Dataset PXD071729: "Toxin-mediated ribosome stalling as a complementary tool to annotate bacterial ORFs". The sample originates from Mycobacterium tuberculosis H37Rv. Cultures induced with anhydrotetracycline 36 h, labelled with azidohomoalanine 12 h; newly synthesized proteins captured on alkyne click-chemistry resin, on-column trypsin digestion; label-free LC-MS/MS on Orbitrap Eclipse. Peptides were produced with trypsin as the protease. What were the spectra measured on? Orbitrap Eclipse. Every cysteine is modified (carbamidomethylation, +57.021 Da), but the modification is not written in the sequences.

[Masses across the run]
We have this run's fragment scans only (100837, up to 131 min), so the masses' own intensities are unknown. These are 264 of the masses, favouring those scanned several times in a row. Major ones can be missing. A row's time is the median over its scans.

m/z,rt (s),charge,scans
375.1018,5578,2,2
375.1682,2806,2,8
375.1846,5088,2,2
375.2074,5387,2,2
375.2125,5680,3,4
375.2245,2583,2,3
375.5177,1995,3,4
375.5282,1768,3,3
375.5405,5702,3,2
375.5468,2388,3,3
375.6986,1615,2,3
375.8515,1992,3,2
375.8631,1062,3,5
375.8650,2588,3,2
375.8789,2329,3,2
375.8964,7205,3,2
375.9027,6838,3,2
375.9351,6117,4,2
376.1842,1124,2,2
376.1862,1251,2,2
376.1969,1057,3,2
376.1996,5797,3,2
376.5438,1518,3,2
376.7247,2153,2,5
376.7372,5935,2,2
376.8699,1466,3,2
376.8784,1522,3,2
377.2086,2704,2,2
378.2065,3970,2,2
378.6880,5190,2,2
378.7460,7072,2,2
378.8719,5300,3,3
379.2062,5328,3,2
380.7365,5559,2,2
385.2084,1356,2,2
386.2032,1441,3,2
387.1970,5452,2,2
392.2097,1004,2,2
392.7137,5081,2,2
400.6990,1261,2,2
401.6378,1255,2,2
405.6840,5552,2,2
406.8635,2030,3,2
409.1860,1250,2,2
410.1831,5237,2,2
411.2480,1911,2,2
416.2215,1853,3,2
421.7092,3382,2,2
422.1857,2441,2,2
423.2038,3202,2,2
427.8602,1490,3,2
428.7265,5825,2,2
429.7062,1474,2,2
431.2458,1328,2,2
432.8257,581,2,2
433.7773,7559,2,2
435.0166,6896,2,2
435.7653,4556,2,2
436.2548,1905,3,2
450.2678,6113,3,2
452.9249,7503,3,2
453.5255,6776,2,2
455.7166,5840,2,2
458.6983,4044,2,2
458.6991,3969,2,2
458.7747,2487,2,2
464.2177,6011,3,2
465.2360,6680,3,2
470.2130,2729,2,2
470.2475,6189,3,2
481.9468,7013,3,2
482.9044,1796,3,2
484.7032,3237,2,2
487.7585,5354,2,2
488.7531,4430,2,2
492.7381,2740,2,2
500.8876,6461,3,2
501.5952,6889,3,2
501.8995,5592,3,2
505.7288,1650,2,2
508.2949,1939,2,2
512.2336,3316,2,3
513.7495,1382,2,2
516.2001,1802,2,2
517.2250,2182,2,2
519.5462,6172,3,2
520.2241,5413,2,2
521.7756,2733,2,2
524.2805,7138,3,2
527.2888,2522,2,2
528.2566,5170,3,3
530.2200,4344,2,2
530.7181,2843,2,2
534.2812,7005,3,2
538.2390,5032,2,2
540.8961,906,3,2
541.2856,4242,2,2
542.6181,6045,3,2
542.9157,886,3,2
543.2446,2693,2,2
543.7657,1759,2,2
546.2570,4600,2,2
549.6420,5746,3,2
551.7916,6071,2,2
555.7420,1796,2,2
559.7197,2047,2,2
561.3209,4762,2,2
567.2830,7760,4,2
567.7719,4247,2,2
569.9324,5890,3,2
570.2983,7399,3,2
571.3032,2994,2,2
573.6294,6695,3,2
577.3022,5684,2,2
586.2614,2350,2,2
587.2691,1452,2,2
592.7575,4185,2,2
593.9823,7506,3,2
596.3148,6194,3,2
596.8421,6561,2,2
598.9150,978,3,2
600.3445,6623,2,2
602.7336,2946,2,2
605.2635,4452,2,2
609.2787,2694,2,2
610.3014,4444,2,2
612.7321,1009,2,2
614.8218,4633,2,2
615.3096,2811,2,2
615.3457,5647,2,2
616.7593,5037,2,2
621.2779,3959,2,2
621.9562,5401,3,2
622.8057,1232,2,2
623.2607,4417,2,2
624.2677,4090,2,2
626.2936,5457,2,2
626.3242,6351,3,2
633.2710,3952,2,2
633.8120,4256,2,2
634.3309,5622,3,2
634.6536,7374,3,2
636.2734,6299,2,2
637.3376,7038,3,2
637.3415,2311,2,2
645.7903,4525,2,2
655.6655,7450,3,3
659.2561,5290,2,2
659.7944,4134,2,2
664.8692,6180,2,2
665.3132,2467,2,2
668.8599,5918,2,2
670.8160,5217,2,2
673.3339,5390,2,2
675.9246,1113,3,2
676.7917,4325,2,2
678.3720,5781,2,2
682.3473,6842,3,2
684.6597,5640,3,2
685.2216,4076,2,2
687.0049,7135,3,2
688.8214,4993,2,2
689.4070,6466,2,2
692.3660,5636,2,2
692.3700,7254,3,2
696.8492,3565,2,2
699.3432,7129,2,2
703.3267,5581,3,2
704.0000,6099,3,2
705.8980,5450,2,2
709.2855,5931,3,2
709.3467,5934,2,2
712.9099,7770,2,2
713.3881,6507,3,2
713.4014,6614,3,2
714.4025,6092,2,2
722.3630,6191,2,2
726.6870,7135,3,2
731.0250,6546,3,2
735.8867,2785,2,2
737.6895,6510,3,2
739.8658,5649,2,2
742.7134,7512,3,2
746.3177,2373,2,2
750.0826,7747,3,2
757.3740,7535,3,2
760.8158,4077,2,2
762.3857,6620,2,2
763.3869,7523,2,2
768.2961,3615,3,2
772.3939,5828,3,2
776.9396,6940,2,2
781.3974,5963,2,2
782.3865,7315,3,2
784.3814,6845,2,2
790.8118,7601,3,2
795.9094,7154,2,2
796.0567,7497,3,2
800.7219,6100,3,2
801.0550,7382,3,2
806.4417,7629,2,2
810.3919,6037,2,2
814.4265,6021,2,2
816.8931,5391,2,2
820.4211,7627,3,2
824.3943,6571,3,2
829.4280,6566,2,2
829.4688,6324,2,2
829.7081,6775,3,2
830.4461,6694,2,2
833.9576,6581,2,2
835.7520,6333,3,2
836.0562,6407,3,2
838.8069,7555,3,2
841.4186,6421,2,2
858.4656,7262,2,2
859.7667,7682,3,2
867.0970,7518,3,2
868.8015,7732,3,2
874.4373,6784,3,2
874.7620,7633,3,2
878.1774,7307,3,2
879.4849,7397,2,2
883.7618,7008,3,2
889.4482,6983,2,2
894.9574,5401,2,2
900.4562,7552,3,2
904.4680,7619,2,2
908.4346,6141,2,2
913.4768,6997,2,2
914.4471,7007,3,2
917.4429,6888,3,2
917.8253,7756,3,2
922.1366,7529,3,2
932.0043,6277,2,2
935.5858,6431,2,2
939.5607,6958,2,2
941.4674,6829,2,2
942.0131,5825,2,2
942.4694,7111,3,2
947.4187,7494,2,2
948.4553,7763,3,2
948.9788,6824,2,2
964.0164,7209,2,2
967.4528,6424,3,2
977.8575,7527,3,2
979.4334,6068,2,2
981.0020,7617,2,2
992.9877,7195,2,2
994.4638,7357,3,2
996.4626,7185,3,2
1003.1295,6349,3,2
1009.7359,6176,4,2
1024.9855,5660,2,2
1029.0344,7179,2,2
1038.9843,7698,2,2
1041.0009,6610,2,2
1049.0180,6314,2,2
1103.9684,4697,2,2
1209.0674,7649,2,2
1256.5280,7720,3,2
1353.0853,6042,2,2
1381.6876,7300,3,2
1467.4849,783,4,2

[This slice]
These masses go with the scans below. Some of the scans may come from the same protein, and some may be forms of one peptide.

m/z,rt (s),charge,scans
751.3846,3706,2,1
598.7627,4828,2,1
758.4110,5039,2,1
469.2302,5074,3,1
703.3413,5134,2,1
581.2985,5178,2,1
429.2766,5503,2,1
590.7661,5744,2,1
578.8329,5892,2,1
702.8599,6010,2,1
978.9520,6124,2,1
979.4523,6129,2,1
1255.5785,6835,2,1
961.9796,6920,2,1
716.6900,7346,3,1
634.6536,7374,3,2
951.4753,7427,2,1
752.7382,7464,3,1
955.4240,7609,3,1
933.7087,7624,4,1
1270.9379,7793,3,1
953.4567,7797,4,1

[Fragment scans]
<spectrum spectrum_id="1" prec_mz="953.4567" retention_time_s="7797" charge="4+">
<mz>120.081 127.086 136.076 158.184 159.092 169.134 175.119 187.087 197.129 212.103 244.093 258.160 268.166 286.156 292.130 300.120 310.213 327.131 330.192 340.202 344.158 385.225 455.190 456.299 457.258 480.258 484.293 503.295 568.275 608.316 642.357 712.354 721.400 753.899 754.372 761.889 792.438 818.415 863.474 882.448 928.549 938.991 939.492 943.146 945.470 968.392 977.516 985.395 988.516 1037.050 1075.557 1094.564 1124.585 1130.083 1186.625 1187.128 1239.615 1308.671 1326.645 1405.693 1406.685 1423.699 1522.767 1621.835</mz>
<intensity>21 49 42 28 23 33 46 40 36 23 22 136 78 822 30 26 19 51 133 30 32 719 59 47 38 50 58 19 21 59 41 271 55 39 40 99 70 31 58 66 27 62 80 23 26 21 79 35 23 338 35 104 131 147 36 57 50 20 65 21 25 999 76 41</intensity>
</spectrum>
Peak identities: y1 +R at 175.119; y4 +SLQ at 503.295; y10 at 1075.557; y14 2+ at 753.899; y15 2+ +E at 818.415; y16 2+ +Q at 882.448; y17 2+ +L at 938.991; y18 2+ +V at 988.516; y19 2+ +P at 1037.050; y20 2+ +D at 1094.564; y21 2+ +A at 1130.083; y22 2+ +L at 1186.625; b2 +YQ at 292.130; b8 at 985.395; y2-NH3 at 286.156; int PVL at 310.213; int PND at 327.131; int PNDQ at 455.190; int PNDQL at 568.275; imm(F) at 120.081; imm(Y) at 136.076; y17 2+ 13C at 939.492; y22 2+ 13C at 1187.128
Best match: YQDQSDFTPNDQLADPVLQEAFGRPFAGAESLQR (highly likely, 90%)
Likely interfering peptide: VWVVPSDFNAALQGFTR [z=2] - b3 at 385.225; y4 at 480.258; b4 at 484.293; y5 at 608.316; y6 at 721.400; y7 at 792.438; y8 at 863.474; y9 at 977.516; y10 at 1124.585; y11 at 1239.615; y12 at 1326.645; y13 at 1423.699; y14 at 1522.767; y15 at 1621.835

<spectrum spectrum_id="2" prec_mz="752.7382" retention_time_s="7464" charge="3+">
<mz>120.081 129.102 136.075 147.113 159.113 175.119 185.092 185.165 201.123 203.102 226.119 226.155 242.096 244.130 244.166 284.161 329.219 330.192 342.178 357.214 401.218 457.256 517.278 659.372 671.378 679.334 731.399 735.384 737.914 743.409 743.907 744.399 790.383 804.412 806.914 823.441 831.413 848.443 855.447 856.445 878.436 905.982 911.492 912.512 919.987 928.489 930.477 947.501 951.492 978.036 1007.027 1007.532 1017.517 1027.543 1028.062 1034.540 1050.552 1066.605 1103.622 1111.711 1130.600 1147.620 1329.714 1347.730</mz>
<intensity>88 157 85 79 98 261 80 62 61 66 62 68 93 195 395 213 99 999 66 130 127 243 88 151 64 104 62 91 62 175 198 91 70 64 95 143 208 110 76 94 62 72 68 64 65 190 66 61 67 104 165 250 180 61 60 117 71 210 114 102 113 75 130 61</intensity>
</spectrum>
Peak identities: y1 +K at 147.113; y2 +P at 244.166; y6 at 671.378; y10 at 1066.605; y17 2+ at 928.489; y18 2+ +V at 978.036; y19 2+ +V at 1027.543; b2 +TT at 203.102; b19 2+ at 1007.027; y1-H2O at 129.102; y2-H2O at 226.155; y17-NH3 2+ at 919.987; b2-H2O at 185.092; b3-H2O at 284.161; imm(F) at 120.081; b19 2+ 13C at 1007.532
Best match: TTVVFNDGKEVPANLVGRDPK (highly likely, 90%)
Likely interfering peptide: SVGLLSVGAYRPER [z=2] - y1 at 175.119; b3 at 244.130; b4 at 357.214; y3 at 401.218; y7 at 848.443; y8 at 947.501; y9 at 1034.540; b11 at 1103.622; y10 at 1147.620; b13 at 1329.714

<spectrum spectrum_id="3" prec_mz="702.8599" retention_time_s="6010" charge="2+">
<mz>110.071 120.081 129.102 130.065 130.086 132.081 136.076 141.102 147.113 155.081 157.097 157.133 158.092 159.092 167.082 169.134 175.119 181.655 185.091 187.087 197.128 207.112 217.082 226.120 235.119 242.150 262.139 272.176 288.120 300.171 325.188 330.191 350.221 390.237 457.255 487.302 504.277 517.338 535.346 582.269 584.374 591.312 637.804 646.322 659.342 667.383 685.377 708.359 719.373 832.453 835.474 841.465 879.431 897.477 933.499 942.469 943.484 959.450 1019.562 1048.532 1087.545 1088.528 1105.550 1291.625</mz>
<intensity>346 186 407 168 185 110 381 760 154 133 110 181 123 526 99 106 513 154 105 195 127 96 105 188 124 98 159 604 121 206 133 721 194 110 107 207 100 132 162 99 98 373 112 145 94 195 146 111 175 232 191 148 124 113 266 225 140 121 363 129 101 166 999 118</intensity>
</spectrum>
Peak identities: y1 +K at 147.113; y2 +D at 262.139; y3 +K at 390.237; y4 +N at 504.277; y5 +S at 591.312; y6 +Q at 719.373; y7 +L at 832.453; y8 +T at 933.499; y9 +D at 1048.532; y10 +G at 1105.550; y11 +W at 1291.625; y11 2+ at 646.322; b2 +IW at 300.171; y1-H2O at 129.102; y1-NH3 at 130.086; y10-H2O at 1087.545; y10-NH3 at 1088.528; y11-NH3 2+ at 637.804; a2 at 272.176; imm(W) at 159.092
Best match: IWGDTLQSNKDK (almost certain, 99%)

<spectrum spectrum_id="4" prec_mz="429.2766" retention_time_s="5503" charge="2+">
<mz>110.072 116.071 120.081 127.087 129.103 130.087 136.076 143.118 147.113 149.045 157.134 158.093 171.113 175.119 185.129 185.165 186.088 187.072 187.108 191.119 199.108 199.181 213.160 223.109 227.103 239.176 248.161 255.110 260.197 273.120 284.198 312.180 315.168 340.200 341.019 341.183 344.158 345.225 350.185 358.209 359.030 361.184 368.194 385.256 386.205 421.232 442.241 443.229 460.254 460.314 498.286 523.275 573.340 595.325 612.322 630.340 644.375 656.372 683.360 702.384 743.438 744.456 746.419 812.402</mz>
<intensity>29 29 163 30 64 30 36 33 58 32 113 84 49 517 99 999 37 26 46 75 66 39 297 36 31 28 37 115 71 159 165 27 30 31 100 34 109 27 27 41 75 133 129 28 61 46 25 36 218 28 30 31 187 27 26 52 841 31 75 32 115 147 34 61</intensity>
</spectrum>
Peak identities: y1 +K at 147.113; y2 +I at 260.197; y4 +SL at 460.314; y7 +VAN at 744.456; b2 +LV at 213.160; b3 +A at 284.198; y1-H2O at 129.103; y1-NH3 at 130.087; a2 at 185.165; int ANS-H2O at 255.110; int ANS at 273.120; int NSL at 315.168; int ANSL at 386.205
Best match: LVANSLIK (almost certain, 99%)
Likely interfering peptide: LVALVADR [z=2] - y1 at 175.119; y3 at 361.184; y4 at 460.254; y5 at 573.340; y6 at 644.375; y7 at 743.438

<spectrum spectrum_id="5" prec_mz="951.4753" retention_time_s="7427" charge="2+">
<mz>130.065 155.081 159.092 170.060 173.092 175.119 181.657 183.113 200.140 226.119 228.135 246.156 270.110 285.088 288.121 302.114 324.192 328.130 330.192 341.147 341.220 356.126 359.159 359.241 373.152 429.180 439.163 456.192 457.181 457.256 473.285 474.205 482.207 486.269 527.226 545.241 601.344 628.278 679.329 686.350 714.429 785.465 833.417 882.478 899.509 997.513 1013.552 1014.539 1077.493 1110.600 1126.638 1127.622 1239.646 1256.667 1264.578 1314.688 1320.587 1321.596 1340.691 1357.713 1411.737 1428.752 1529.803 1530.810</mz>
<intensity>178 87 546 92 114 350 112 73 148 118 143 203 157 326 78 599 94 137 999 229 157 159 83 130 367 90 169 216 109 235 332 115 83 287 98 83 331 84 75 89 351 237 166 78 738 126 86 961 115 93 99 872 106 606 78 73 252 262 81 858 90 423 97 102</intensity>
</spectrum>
Peak identities: y1 +R at 175.119; y4 +PVD at 486.269; y6 +AE at 686.350; y7 +F at 833.417; y9 +ED at 1077.493; y11 +GW at 1320.587; b2 +QV at 228.135; b3 +L at 341.220; b3-NH3 at 324.192; a2 at 200.140; imm(W) at 159.092; y11 13C at 1321.596
Best match: QVLLQGWEDFAEPVDR (highly likely, 90%)
Likely interfering peptide: WDATATELNNALQNLAR [z=2] - y2 at 246.156; b2 at 302.114; y3 at 359.241; b3 at 373.152; y4 at 473.285; b5 at 545.241; y5 at 601.344; y6 at 714.429; y7 at 785.465; y8 at 899.509; y9 at 1013.552; y10 at 1126.638

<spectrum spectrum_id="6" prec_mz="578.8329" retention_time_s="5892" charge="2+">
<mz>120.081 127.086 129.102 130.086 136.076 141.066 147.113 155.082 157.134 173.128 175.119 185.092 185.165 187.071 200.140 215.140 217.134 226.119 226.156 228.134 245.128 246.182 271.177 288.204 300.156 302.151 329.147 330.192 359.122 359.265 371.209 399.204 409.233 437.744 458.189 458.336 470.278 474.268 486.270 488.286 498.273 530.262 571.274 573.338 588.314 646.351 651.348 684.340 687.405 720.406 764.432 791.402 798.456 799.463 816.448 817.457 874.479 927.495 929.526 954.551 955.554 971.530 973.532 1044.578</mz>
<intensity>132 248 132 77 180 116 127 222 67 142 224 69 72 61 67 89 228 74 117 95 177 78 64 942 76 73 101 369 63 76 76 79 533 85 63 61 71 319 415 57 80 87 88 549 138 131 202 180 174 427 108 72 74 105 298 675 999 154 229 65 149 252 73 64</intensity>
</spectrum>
Peak identities: y1 +K at 147.113; y2 +V at 246.182; y3 +I at 359.265; y4 +V at 458.336; y6 +ND at 687.405; y7 +E at 816.448; y8 +L at 929.526; b3 +GGI at 228.134; y1-H2O at 129.102; y1-NH3 at 130.086; a3 at 200.140
Best match: GGILENDVIVK (highly likely, 90%)
Likely interfering peptide: ADPGPFVADLR [z=2] - y1 at 175.119; b2 at 187.071; y2 at 288.204; y4 at 474.268; y5 at 573.338; b7 at 684.340; y6 at 720.406; y7 at 817.457; y8 at 874.479; y9 at 971.530

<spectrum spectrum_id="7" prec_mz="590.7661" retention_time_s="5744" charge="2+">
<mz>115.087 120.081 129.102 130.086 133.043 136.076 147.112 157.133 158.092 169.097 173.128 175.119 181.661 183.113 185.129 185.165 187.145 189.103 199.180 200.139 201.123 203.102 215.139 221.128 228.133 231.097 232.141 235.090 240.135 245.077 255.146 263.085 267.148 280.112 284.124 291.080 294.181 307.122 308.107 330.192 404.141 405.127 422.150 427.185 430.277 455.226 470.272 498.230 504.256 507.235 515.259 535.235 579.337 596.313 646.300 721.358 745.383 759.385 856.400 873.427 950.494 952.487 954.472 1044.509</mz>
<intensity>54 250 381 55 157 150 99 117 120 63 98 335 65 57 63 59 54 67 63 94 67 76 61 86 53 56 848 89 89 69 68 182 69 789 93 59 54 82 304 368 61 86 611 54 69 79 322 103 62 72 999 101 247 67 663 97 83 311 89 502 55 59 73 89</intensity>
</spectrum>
Peak identities: y1 +R at 175.119; y2 +G at 232.141; y5 +PAD at 515.259; y6 +M at 646.300; y7 +I at 759.385; y8 +N at 873.427; b2 +CF at 308.107; b3 +N at 422.150; b4 +I at 535.235; y1-NH3 at 158.092; y5-NH3 at 498.230; y8-NH3 at 856.400; b3-H2O at 404.141; b3-NH3 at 405.127; a1 at 133.043; a2 at 280.112; int PA at 169.097; int NI-CO at 200.139; int NI at 228.133; int PAD at 284.124; imm(F) at 120.081
Best match: CFNIMPADGR (almost certain, 99%)

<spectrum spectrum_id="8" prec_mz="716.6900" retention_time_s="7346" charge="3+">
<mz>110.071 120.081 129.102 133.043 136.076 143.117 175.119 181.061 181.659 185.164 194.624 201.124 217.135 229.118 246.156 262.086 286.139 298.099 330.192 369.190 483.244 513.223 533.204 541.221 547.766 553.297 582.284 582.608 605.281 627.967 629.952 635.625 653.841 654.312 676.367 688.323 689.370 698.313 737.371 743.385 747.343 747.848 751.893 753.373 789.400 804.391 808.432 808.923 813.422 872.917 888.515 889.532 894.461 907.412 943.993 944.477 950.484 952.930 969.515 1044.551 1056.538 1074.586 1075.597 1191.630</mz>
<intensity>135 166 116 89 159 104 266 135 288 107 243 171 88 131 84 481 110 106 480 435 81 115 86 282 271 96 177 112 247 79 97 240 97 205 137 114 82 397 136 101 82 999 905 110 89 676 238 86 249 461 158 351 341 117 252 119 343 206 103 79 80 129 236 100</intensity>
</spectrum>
Peak identities: y1 +R at 175.119; y2 +A at 246.156; y6 at 676.367; y7 +H at 813.422; y8 +H at 950.484; y10 +QI at 1191.630; y11 2+ +D at 653.841; y13 2+ +PV at 751.893; y14 2+ +I at 808.432; y16 2+ +GD at 894.461; y17 2+ +V at 943.993; b2 +NM(ox) at 262.086; b5 +VGD at 533.204; y13-NH3 2+ at 743.385; int GDI at 286.139; int PVDQI at 553.297; imm(H) at 110.071
Best match: NM(ox)VGDIPVDQIHHSETLAR (almost certain, 99%)

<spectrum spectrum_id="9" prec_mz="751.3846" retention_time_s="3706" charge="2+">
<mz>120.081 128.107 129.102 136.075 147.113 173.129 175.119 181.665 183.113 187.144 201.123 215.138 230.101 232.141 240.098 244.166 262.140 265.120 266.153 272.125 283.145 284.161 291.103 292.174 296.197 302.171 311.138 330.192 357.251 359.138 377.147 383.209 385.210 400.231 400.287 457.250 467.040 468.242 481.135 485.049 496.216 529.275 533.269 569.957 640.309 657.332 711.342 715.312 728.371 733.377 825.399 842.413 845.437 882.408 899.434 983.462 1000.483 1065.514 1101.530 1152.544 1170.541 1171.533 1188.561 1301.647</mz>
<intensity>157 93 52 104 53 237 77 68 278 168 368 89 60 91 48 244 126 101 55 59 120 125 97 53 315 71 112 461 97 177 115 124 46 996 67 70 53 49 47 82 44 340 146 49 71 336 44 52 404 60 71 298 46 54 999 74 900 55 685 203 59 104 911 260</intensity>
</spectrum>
Peak identities: y1 +R at 175.119; y2 +G at 232.141; y4 +PA at 400.231; y5 +E at 529.275; y6 +Q at 657.332; y7 +A at 728.371; y8 +N at 842.413; y9 +G at 899.434; y10 +T at 1000.483; y11 +T at 1101.530; y12 +S at 1188.561; y13 +L at 1301.647; b2 +VT at 201.123; b9 at 845.437; y6-NH3 at 640.309; y7-NH3 at 711.342; y9-NH3 at 882.408; y10-NH3 at 983.462; y12-H2O at 1170.541; y12-NH3 at 1171.533; b2-H2O at 183.113; b3-H2O at 296.197; a2 at 173.129; int TL-CO at 187.144; int TL at 215.138; int TLS-H2O at 284.161; int TLS at 302.171
Best match: VTLSTTGNAQEPAGR (almost certain, 99%)

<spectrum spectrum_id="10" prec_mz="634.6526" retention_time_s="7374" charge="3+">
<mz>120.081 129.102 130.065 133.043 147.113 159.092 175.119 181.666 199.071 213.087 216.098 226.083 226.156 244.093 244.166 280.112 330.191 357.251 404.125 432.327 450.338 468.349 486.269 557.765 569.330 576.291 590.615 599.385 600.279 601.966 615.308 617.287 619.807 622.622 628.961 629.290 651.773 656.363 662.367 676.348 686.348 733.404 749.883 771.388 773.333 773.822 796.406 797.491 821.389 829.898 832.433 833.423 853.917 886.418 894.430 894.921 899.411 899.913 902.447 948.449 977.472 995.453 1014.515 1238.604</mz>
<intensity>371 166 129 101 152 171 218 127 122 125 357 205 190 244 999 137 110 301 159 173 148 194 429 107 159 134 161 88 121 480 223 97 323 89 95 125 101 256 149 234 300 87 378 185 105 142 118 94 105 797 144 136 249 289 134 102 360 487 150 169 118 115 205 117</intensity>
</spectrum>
Same neutral mass as scan 5, in a different charge state. Recurring here: that scan's y1, y4, y6 and y7.
Peak identities: y1 +R at 175.119; y4 +PVD at 486.269; y5 +E at 615.308; y6 +A at 686.348; y7 +F at 833.423; y8 +D at 948.449; imm(F) at 120.081; imm(W) at 159.092
Best match: QVLLQGWEDFAEPVDR (highly likely, 90%)
Likely interfering peptide: NECFLSHKDDSPDLPK [z=3] - y1 at 147.113; b2 at 244.093; y2 at 244.166; y3 at 357.251; b3 at 404.125; y5 at 569.330; y6 at 656.363; y7 at 771.388; y8 at 886.418; y9 at 1014.515; y11 at 1238.604

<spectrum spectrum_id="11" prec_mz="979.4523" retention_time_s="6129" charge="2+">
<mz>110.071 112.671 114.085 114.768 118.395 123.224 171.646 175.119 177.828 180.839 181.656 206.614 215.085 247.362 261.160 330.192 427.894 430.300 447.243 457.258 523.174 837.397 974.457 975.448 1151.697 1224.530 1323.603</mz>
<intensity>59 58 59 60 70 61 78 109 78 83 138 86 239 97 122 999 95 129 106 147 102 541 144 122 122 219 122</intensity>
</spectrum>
Peak identities: y1 +R at 175.119; y7 at 837.397; y8 +H at 974.457; y10 +SY at 1224.530; y11 +V at 1323.603; b2-H2O at 215.085; imm(H) at 110.071
Best match: MTVQSSVSYHPYEMAAR at M+1 (highly likely, 90%)

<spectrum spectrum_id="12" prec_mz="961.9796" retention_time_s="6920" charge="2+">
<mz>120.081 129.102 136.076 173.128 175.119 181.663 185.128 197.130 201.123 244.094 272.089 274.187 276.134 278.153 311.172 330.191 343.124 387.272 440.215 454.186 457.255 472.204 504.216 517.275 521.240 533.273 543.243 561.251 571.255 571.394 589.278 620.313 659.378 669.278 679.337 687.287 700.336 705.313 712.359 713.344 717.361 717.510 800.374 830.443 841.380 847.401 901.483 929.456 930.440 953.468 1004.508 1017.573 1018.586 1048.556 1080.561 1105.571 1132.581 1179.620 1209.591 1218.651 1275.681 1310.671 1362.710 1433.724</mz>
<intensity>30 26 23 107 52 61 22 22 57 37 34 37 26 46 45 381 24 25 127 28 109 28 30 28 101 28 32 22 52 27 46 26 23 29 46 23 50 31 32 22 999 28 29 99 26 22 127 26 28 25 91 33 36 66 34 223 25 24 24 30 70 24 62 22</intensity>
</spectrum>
Peak identities: y2 +MK at 278.153; y4 +NE at 521.240; y5 +V at 620.313; y6 +P at 717.361; y7 +I at 830.443; y8 +A at 901.483; y9 +F at 1048.556; y10 +G at 1105.571; y11 +L at 1218.651; y12 +G at 1275.681; y13 +S at 1362.710; b2 +SL at 201.123; b6 at 561.251; b8 +SG at 705.313; y1-H2O at 129.102; y4-NH3 at 504.216; y6-NH3 at 700.336; b5-H2O at 472.204; b6-H2O at 543.243; b8-H2O at 687.287; b9-H2O at 800.374; a2 at 173.128; p-NH3 2+ at 953.468; int AI at 185.128; int PV at 197.130; int NE at 244.094; int GFA at 276.134; int PVN at 311.172; int PVNE at 440.215; int PVNEM at 571.255; imm(F) at 120.081
Best match: SLSDSASGLGFAIPVNEMK (almost certain, 99%)

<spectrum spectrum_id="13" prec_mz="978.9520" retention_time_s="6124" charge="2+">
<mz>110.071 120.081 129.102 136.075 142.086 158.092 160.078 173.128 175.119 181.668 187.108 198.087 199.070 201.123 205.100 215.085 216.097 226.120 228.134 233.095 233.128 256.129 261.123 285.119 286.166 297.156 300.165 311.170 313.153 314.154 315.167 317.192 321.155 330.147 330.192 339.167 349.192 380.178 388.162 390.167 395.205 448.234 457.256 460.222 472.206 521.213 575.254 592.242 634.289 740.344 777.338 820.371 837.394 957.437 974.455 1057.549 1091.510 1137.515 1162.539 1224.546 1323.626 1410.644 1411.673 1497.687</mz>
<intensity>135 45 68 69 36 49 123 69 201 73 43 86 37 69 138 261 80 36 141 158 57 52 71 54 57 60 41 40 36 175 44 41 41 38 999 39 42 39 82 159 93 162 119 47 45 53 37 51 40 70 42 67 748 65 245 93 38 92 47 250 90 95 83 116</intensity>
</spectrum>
Peak identities: y1 +R at 175.119; y3 +AA at 317.192; y4 +M at 448.234; y6 +YE at 740.344; y7 +P at 837.394; y8 +H at 974.455; y9 +Y at 1137.515; y10 +S at 1224.546; y11 +V at 1323.626; y12 +S at 1410.644; y13 +S at 1497.687; b2 +MT at 233.095; b4 +VQ at 460.222; b6 +SS at 634.289; y1-NH3 at 158.092; y3-NH3 at 300.165; y8-NH3 at 957.437; b2-H2O at 215.085; b3-H2O at 314.154; a2 at 205.100; int TV-CO at 173.128; int SV at 187.108; int QS-H2O at 198.087; int TV at 201.123; int QS at 216.097; int VQ at 228.134; int PY-CO at 233.128; int PY at 261.123; int VQS-H2O at 297.156; int VQS at 315.167; int SYH at 388.162; int PYE at 390.167; int PYEMA at 592.242; imm(H) at 110.071; imm(Y) at 136.075
Best match: MTVQSSVSYHPYEMAAR (almost certain, 99%)

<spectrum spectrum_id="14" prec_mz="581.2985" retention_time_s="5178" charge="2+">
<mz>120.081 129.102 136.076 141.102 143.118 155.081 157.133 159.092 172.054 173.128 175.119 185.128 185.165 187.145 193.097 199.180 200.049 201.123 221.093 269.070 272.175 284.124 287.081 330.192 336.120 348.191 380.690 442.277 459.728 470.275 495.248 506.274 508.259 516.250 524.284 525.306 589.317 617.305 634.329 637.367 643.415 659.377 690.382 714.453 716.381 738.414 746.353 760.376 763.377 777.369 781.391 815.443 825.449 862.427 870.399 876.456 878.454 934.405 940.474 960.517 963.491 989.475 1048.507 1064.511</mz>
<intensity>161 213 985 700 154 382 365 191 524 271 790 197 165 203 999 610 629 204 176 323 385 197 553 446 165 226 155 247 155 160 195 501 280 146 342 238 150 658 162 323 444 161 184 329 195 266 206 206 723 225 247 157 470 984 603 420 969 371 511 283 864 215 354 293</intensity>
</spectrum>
Against scan 3, the neutral mass is about 243.12 Da lighter. Moved by the same mass: that scan's y5 to 348.191 (y3 here), y8 to 690.382 (y6 here), y10 to 862.427 (y8 here), y11 to 1048.507 (y9 here).
Peak identities: y3 +SNK at 348.191; y6 +TLQ at 690.382; y8 +GD at 862.427; y9 +W at 1048.507; y1-H2O at 129.102; y9-NH3 2+ at 516.250; a2 at 272.175; imm(W) at 159.092
Best match: IWGDTLQSNK (highly likely, 90%)

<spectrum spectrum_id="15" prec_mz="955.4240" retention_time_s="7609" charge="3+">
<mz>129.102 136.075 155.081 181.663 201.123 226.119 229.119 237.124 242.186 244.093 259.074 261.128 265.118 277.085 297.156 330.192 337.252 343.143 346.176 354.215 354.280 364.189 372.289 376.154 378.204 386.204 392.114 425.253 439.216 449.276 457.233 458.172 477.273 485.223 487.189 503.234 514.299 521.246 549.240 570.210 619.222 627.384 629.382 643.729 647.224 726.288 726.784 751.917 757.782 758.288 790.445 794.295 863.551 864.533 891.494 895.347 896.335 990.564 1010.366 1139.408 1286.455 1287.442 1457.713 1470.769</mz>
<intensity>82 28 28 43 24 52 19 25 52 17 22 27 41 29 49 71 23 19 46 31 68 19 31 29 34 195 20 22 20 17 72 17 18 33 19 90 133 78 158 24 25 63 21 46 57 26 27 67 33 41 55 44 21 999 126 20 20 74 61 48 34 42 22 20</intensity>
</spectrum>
Peak identities: y5 at 386.204; y6 +K at 514.299; y7 +L at 627.384; y8 +Y at 790.445; y9 +T at 891.494; y10 +V at 990.564; b5 at 647.224; b6 +F at 794.295; b7 +T at 895.347; b8 +D at 1010.366; b9 +E at 1139.408; b9 2+ at 570.210; b10 +M(ox) at 1286.455; b10 2+ at 643.729; b12 2+ +LD at 757.782; int PGA at 226.119; int PGAA at 297.156; int VTY-H2O at 346.176; int KPGA at 354.215; int VTY at 364.189; int M(ox)LD at 376.154; int TYL at 378.204; int DEM(ox) at 392.114; int LVTY at 477.273; imm(Y) at 136.075; b12 2+ 13C at 758.288
Best match: GCEHYFTDEM(ox)LDCSLVTYLKPGAAA (almost certain, 99%)

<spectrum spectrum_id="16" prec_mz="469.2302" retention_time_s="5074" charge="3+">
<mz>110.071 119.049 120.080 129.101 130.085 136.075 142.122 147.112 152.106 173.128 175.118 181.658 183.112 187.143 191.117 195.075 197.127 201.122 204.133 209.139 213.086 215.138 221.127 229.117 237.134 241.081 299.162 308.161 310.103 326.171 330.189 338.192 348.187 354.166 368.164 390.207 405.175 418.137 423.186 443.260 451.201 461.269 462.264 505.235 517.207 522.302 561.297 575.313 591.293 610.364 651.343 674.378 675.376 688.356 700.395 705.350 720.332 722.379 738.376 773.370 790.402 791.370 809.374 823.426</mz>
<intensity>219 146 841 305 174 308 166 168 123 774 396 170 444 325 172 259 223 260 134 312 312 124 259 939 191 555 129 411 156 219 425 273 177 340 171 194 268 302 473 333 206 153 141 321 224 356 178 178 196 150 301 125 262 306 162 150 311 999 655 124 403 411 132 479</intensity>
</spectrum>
Peak identities: y1 +R at 175.118; y3 +TN at 390.207; y4 +D at 505.235; y6 +SI at 705.350; b3 +CEQ at 418.137; b4 +V at 517.207
Best match: CEQVLASIDTNR (highly likely, 90%)
Likely interfering peptide: LTAEYLAR [z=2] - b2 at 215.138; y4 at 522.302; y5 at 651.343; y6 at 722.379; y7 at 823.426

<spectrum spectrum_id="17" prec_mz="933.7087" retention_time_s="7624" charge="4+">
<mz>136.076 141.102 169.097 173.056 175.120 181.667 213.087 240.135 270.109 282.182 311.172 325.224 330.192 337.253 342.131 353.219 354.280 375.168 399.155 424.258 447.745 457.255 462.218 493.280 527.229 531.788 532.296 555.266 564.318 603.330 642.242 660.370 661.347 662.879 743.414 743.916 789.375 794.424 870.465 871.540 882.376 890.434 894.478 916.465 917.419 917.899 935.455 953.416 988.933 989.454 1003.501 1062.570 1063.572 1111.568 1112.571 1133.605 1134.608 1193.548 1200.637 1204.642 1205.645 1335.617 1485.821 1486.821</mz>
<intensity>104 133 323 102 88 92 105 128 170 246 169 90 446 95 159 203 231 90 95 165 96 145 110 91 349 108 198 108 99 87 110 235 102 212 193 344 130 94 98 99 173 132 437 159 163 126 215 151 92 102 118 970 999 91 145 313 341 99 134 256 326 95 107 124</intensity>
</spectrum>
Peak identities: y8 at 660.370; y10 +PH at 894.478; y10 2+ at 447.745; y12 +PA at 1062.570; y12 2+ at 531.788; y13 +A at 1133.605; y14 +A at 1204.642; y17 +PAL at 1485.821; y17 2+ at 743.414; b2 +DG at 173.056; b7 at 642.242; b28 2+ at 1335.617; int PAA at 240.135; int GPD at 270.109; int PAL at 282.182; int PAAA at 311.172; int PDE at 342.131; int PALA at 353.219; int GPDE at 399.155; int PALAA at 424.258; int DPWR at 555.266; y17 2+ 13C at 743.916; y12 13C at 1063.572; y13 13C at 1134.608; y14 13C at 1205.645; y17 13C at 1486.821
Best match: DGAGPDEPDDPWRDPAAAAALGTPALAAPAPHGALAGSGK (about even, 60%)

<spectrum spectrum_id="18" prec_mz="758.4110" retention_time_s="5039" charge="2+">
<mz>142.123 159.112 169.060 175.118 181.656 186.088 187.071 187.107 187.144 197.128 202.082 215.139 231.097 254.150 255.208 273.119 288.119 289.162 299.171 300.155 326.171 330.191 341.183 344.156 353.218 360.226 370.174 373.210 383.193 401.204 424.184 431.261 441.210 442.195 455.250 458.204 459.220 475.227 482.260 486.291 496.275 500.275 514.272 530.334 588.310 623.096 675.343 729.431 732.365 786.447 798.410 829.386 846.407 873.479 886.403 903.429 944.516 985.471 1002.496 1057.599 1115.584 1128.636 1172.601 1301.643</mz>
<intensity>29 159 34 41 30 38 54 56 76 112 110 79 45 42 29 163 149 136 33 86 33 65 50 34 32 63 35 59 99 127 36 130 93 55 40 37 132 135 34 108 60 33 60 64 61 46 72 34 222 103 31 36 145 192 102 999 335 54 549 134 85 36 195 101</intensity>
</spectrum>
Peak identities: y3 +NVK at 360.226; y4 +A at 431.261; y5 +V at 530.334; y7 +AQ at 729.431; y8 +G at 786.447; y9 +S at 873.479; y10 +A at 944.516; y11 +I at 1057.599; y12 +A at 1128.636; b2 +SV at 187.107; b5 +SNA at 459.220; b4-H2O at 370.174; b5-H2O at 441.210; b5-NH3 at 442.195; a2 at 159.112; int SNA at 273.119; int NAI at 299.171; int SGAQ at 344.156
Best match: SVSNAIASGAQVANVK (almost certain, 99%)
Likely interfering peptide: LTEGLVGNGSIGEGGR [z=2] - y1 at 175.118; b2 at 215.139; y3 at 289.162; b4 at 401.204; y5 at 475.227; y6 at 588.310; y7 at 675.343; y8 at 732.365; y9 at 846.407; y10 at 903.429; y11 at 1002.496; y12 at 1115.584; y13 at 1172.601; y14 at 1301.643

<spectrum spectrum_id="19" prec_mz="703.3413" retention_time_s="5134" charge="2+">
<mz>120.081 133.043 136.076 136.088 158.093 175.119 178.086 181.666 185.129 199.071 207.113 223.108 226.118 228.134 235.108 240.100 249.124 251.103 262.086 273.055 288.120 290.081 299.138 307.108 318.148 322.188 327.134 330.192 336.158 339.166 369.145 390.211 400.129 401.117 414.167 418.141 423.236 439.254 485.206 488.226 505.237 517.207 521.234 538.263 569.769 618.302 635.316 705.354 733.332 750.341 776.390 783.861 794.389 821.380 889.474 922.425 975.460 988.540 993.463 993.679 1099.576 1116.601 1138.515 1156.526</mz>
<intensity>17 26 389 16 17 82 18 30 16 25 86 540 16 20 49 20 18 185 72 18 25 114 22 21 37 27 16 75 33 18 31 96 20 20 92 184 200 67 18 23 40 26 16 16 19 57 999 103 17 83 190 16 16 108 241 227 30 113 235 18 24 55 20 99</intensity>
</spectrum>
The same neutral mass as scan 16, in a different charge state. The peaks in common include scan 16's b3, b4, y1, y3, y4 and y6.
Peak identities: y1 +R at 175.119; y3 +TN at 390.211; y4 +D at 505.237; y6 +SI at 705.354; y7 +A at 776.390; y8 +L at 889.474; y9 +V at 988.540; y10 +Q at 1116.601; b2 +CE at 290.081; b3 +Q at 418.141; b4 +V at 517.207; y1-NH3 at 158.093; y10-NH3 at 1099.576; b3-H2O at 400.129; b3-NH3 at 401.117; a1 at 133.043; a2 at 262.086
Best match: CEQVLASIDTNR (almost certain, 99%)
Likely interfering peptide: SYYATADPDTFR [z=2] - b2 at 251.103; y2 at 322.188; b3 at 414.167; y3 at 423.236; b4 at 485.206; y4 at 538.263; y5 at 635.316; y6 at 750.341; y7 at 821.380; y8 at 922.425; y9 at 993.463; y10 at 1156.526

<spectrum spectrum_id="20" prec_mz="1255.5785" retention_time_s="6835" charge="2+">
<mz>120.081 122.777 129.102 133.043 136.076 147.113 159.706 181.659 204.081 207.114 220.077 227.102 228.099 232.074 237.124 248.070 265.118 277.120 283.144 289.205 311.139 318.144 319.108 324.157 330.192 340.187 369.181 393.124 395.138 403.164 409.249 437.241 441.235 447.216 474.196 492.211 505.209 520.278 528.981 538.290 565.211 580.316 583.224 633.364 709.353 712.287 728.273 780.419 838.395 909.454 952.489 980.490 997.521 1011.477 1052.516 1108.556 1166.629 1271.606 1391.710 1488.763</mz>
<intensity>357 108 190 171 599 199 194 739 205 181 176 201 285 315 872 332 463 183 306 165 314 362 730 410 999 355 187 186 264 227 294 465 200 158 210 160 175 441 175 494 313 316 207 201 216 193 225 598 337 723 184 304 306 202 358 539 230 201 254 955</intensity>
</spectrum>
Peak identities: y1 +K at 147.113; y5 at 580.316; y6 +E at 709.353; y7 +E at 838.395; y9 +TL at 1052.516; y12 +PEL at 1391.710; y13 +P at 1488.763; b2 +TY at 265.118; b5 +SCA at 583.224; y1-H2O at 129.102; b5-H2O at 565.211; b6-H2O at 728.273; a2 at 237.124; a3 at 324.157; int SCA at 319.108; int PEL at 340.187; int CAY at 395.138; int PPEL at 437.241; int PELT at 441.235; int EAQY at 492.211; int PPELT at 538.290; imm(F) at 120.081; imm(C(cam)) at 133.043; imm(Y) at 136.076
Best match: TYSCAYFEPPELTLEEAQYAK (highly likely, 90%)

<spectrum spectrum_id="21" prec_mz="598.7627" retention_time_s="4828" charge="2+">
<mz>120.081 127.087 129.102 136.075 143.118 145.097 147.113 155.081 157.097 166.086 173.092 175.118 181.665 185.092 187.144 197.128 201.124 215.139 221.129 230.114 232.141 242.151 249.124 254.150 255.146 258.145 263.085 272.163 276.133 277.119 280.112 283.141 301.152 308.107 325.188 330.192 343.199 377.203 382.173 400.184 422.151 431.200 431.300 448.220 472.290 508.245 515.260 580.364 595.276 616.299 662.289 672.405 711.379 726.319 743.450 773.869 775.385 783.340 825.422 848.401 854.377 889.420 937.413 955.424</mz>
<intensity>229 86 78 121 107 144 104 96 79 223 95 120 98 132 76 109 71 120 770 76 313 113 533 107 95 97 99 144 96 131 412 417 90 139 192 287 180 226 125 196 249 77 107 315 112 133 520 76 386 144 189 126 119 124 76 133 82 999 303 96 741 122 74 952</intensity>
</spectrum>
Compared with scan 7, this peptide measures about 15.99 Da heavier. Shared peaks include that scan's b2, b3, y1, y2 and y5. Shifted by that mass: scan 7's y6 to 662.289, y7 to 775.385, y8 to 889.420.
Peak identities: y1 +R at 175.118; y2 +G at 232.141; y5 +PAD at 515.260; y6 +M(ox) at 662.289; y7 +I at 775.385; y8 +N at 889.420; b2 +CF at 308.107; b3 +N at 422.151; y5-H2O 2+ at 249.124; y7-CH4SO at 711.379; y8-CH4SO at 825.422; a2 at 280.112; imm(F) at 120.081
Best match: CFNIM(ox)PADGR (almost certain, 99%)
Likely interfering peptide: AGITAGMSMTEK [z=2] - y1 at 147.113; b3 at 242.151; b4 at 343.199; y3 at 377.203; y4 at 508.245; y5 at 595.276; y6 at 726.319; y7 at 783.340; y8 at 854.377; y9 at 955.424

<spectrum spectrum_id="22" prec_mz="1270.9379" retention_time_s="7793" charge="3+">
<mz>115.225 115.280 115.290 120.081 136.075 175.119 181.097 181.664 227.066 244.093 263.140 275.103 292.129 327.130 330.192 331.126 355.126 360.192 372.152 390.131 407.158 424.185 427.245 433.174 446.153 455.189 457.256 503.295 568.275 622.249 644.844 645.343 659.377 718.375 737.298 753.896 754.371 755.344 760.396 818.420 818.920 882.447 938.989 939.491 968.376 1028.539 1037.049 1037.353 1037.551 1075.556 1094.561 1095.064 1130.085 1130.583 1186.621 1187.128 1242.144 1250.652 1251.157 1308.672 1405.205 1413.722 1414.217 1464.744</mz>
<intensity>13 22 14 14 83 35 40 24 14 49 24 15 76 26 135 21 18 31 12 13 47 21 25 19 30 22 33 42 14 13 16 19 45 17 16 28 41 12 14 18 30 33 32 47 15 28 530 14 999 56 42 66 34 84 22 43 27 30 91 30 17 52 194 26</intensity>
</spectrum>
The same neutral mass as scan 1, in a different charge state and at about the same time. The peaks in common include scan 1's y14 2+, y15 2+, y16 2+, y17 2+, y19 2+, y20 2+, y21 2+ and y22 2+.
Peak identities: y1 +R at 175.119; y4 +SLQ at 503.295; y7 +GAE at 760.396; y10 +PFA at 1075.556; y12 2+ +GR at 644.844; y13 2+ +F at 718.375; y14 2+ +A at 753.896; y15 2+ +E at 818.420; y16 2+ +Q at 882.447; y17 2+ +L at 938.989; y19 2+ +PV at 1037.049; y20 2+ +D at 1094.561; y21 2+ +A at 1130.085; y22 2+ +L at 1186.621; y23 2+ +Q at 1250.652; y26 2+ +PND at 1413.722; b2 +YQ at 292.129; b3 +D at 407.158; b5 +QS at 622.249; y19-NH3 2+ at 1028.539; y23-NH3 2+ at 1242.144; y26-NH3 2+ at 1405.205; b2-NH3 at 275.103; b3-NH3 at 390.131; int PND at 327.130; int DQS at 331.126; int QDQ at 372.152; int DQSD at 446.153; int PNDQ at 455.189; int PNDQL at 568.275; imm(F) at 120.081; imm(Y) at 136.075; y12 2+ 13C at 645.343; y15 2+ 13C at 818.920; y17 2+ 13C at 939.491; y19 2+ 13C at 1037.551; y20 2+ 13C at 1095.064; y21 2+ 13C at 1130.583; y22 2+ 13C at 1187.128
Best match: YQDQSDFTPNDQLADPVLQEAFGRPFAGAESLQR (almost certain, 99%)

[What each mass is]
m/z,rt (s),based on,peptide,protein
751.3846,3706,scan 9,VTLSTTGNAQEPAGR,htrA1
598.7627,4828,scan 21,CFNIM(ox)PADGR,mmaA4
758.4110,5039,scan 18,SVSNAIASGAQVANVK,htrA1
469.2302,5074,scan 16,CEQVLASIDTNR,mmaA4
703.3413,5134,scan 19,CEQVLASIDTNR,mmaA4
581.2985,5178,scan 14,IWGDTLQSNK,mmaA4
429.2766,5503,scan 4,LVANSLIK,htrA1
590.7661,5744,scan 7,CFNIMPADGR,mmaA4
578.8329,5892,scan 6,GGILENDVIVK,htrA1
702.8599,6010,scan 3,IWGDTLQSNKDK,mmaA4
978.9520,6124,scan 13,MTVQSSVSYHPYEMAAR,mmaA4
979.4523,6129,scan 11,MTVQSSVSYHPYEMAAR at M+1,mmaA4
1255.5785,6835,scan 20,TYSCAYFEPPELTLEEAQYAK,mmaA4
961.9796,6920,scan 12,SLSDSASGLGFAIPVNEMK,htrA1
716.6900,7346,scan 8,NM(ox)VGDIPVDQIHHSETLAR,ephD
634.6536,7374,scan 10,QVLLQGWEDFAEPVDR,mmaA4
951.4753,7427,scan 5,QVLLQGWEDFAEPVDR,mmaA4
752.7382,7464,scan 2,TTVVFNDGKEVPANLVGRDPK,htrA1
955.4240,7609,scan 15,GCEHYFTDEM(ox)LDCSLVTYLKPGAAA,mmaA4
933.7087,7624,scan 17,DGAGPDEPDDPWRDPAAAAALGTPALAAPAPHGALAGSGK (uncertain),"htrA1, if the peptide is right"
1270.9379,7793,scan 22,YQDQSDFTPNDQLADPVLQEAFGRPFAGAESLQR,htrA1
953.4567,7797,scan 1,YQDQSDFTPNDQLADPVLQEAFGRPFAGAESLQR,htrA1

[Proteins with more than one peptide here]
- Scans 1, 2, 4, 6, 9, 12, 18 and 22: 7 peptides of Probable serine protease HtrA1 (htrA1, O06291). These scans cover residues 79-112, 214-228, 284-304, 407-433, 448-463 and 471-481 of its 528 residues. Scan 17 may belong here too.
- Scans 3, 5, 7, 10, 11, 13, 14, 15, 16, 19, 20 and 21: 8 peptides of Hydroxymycolate synthase MmaA4 (mmaA4, Q79FX8). These scans cover residues 41-61, 112-123, 126-141, 163-189, 247-258 and 277-301 of its 301 residues.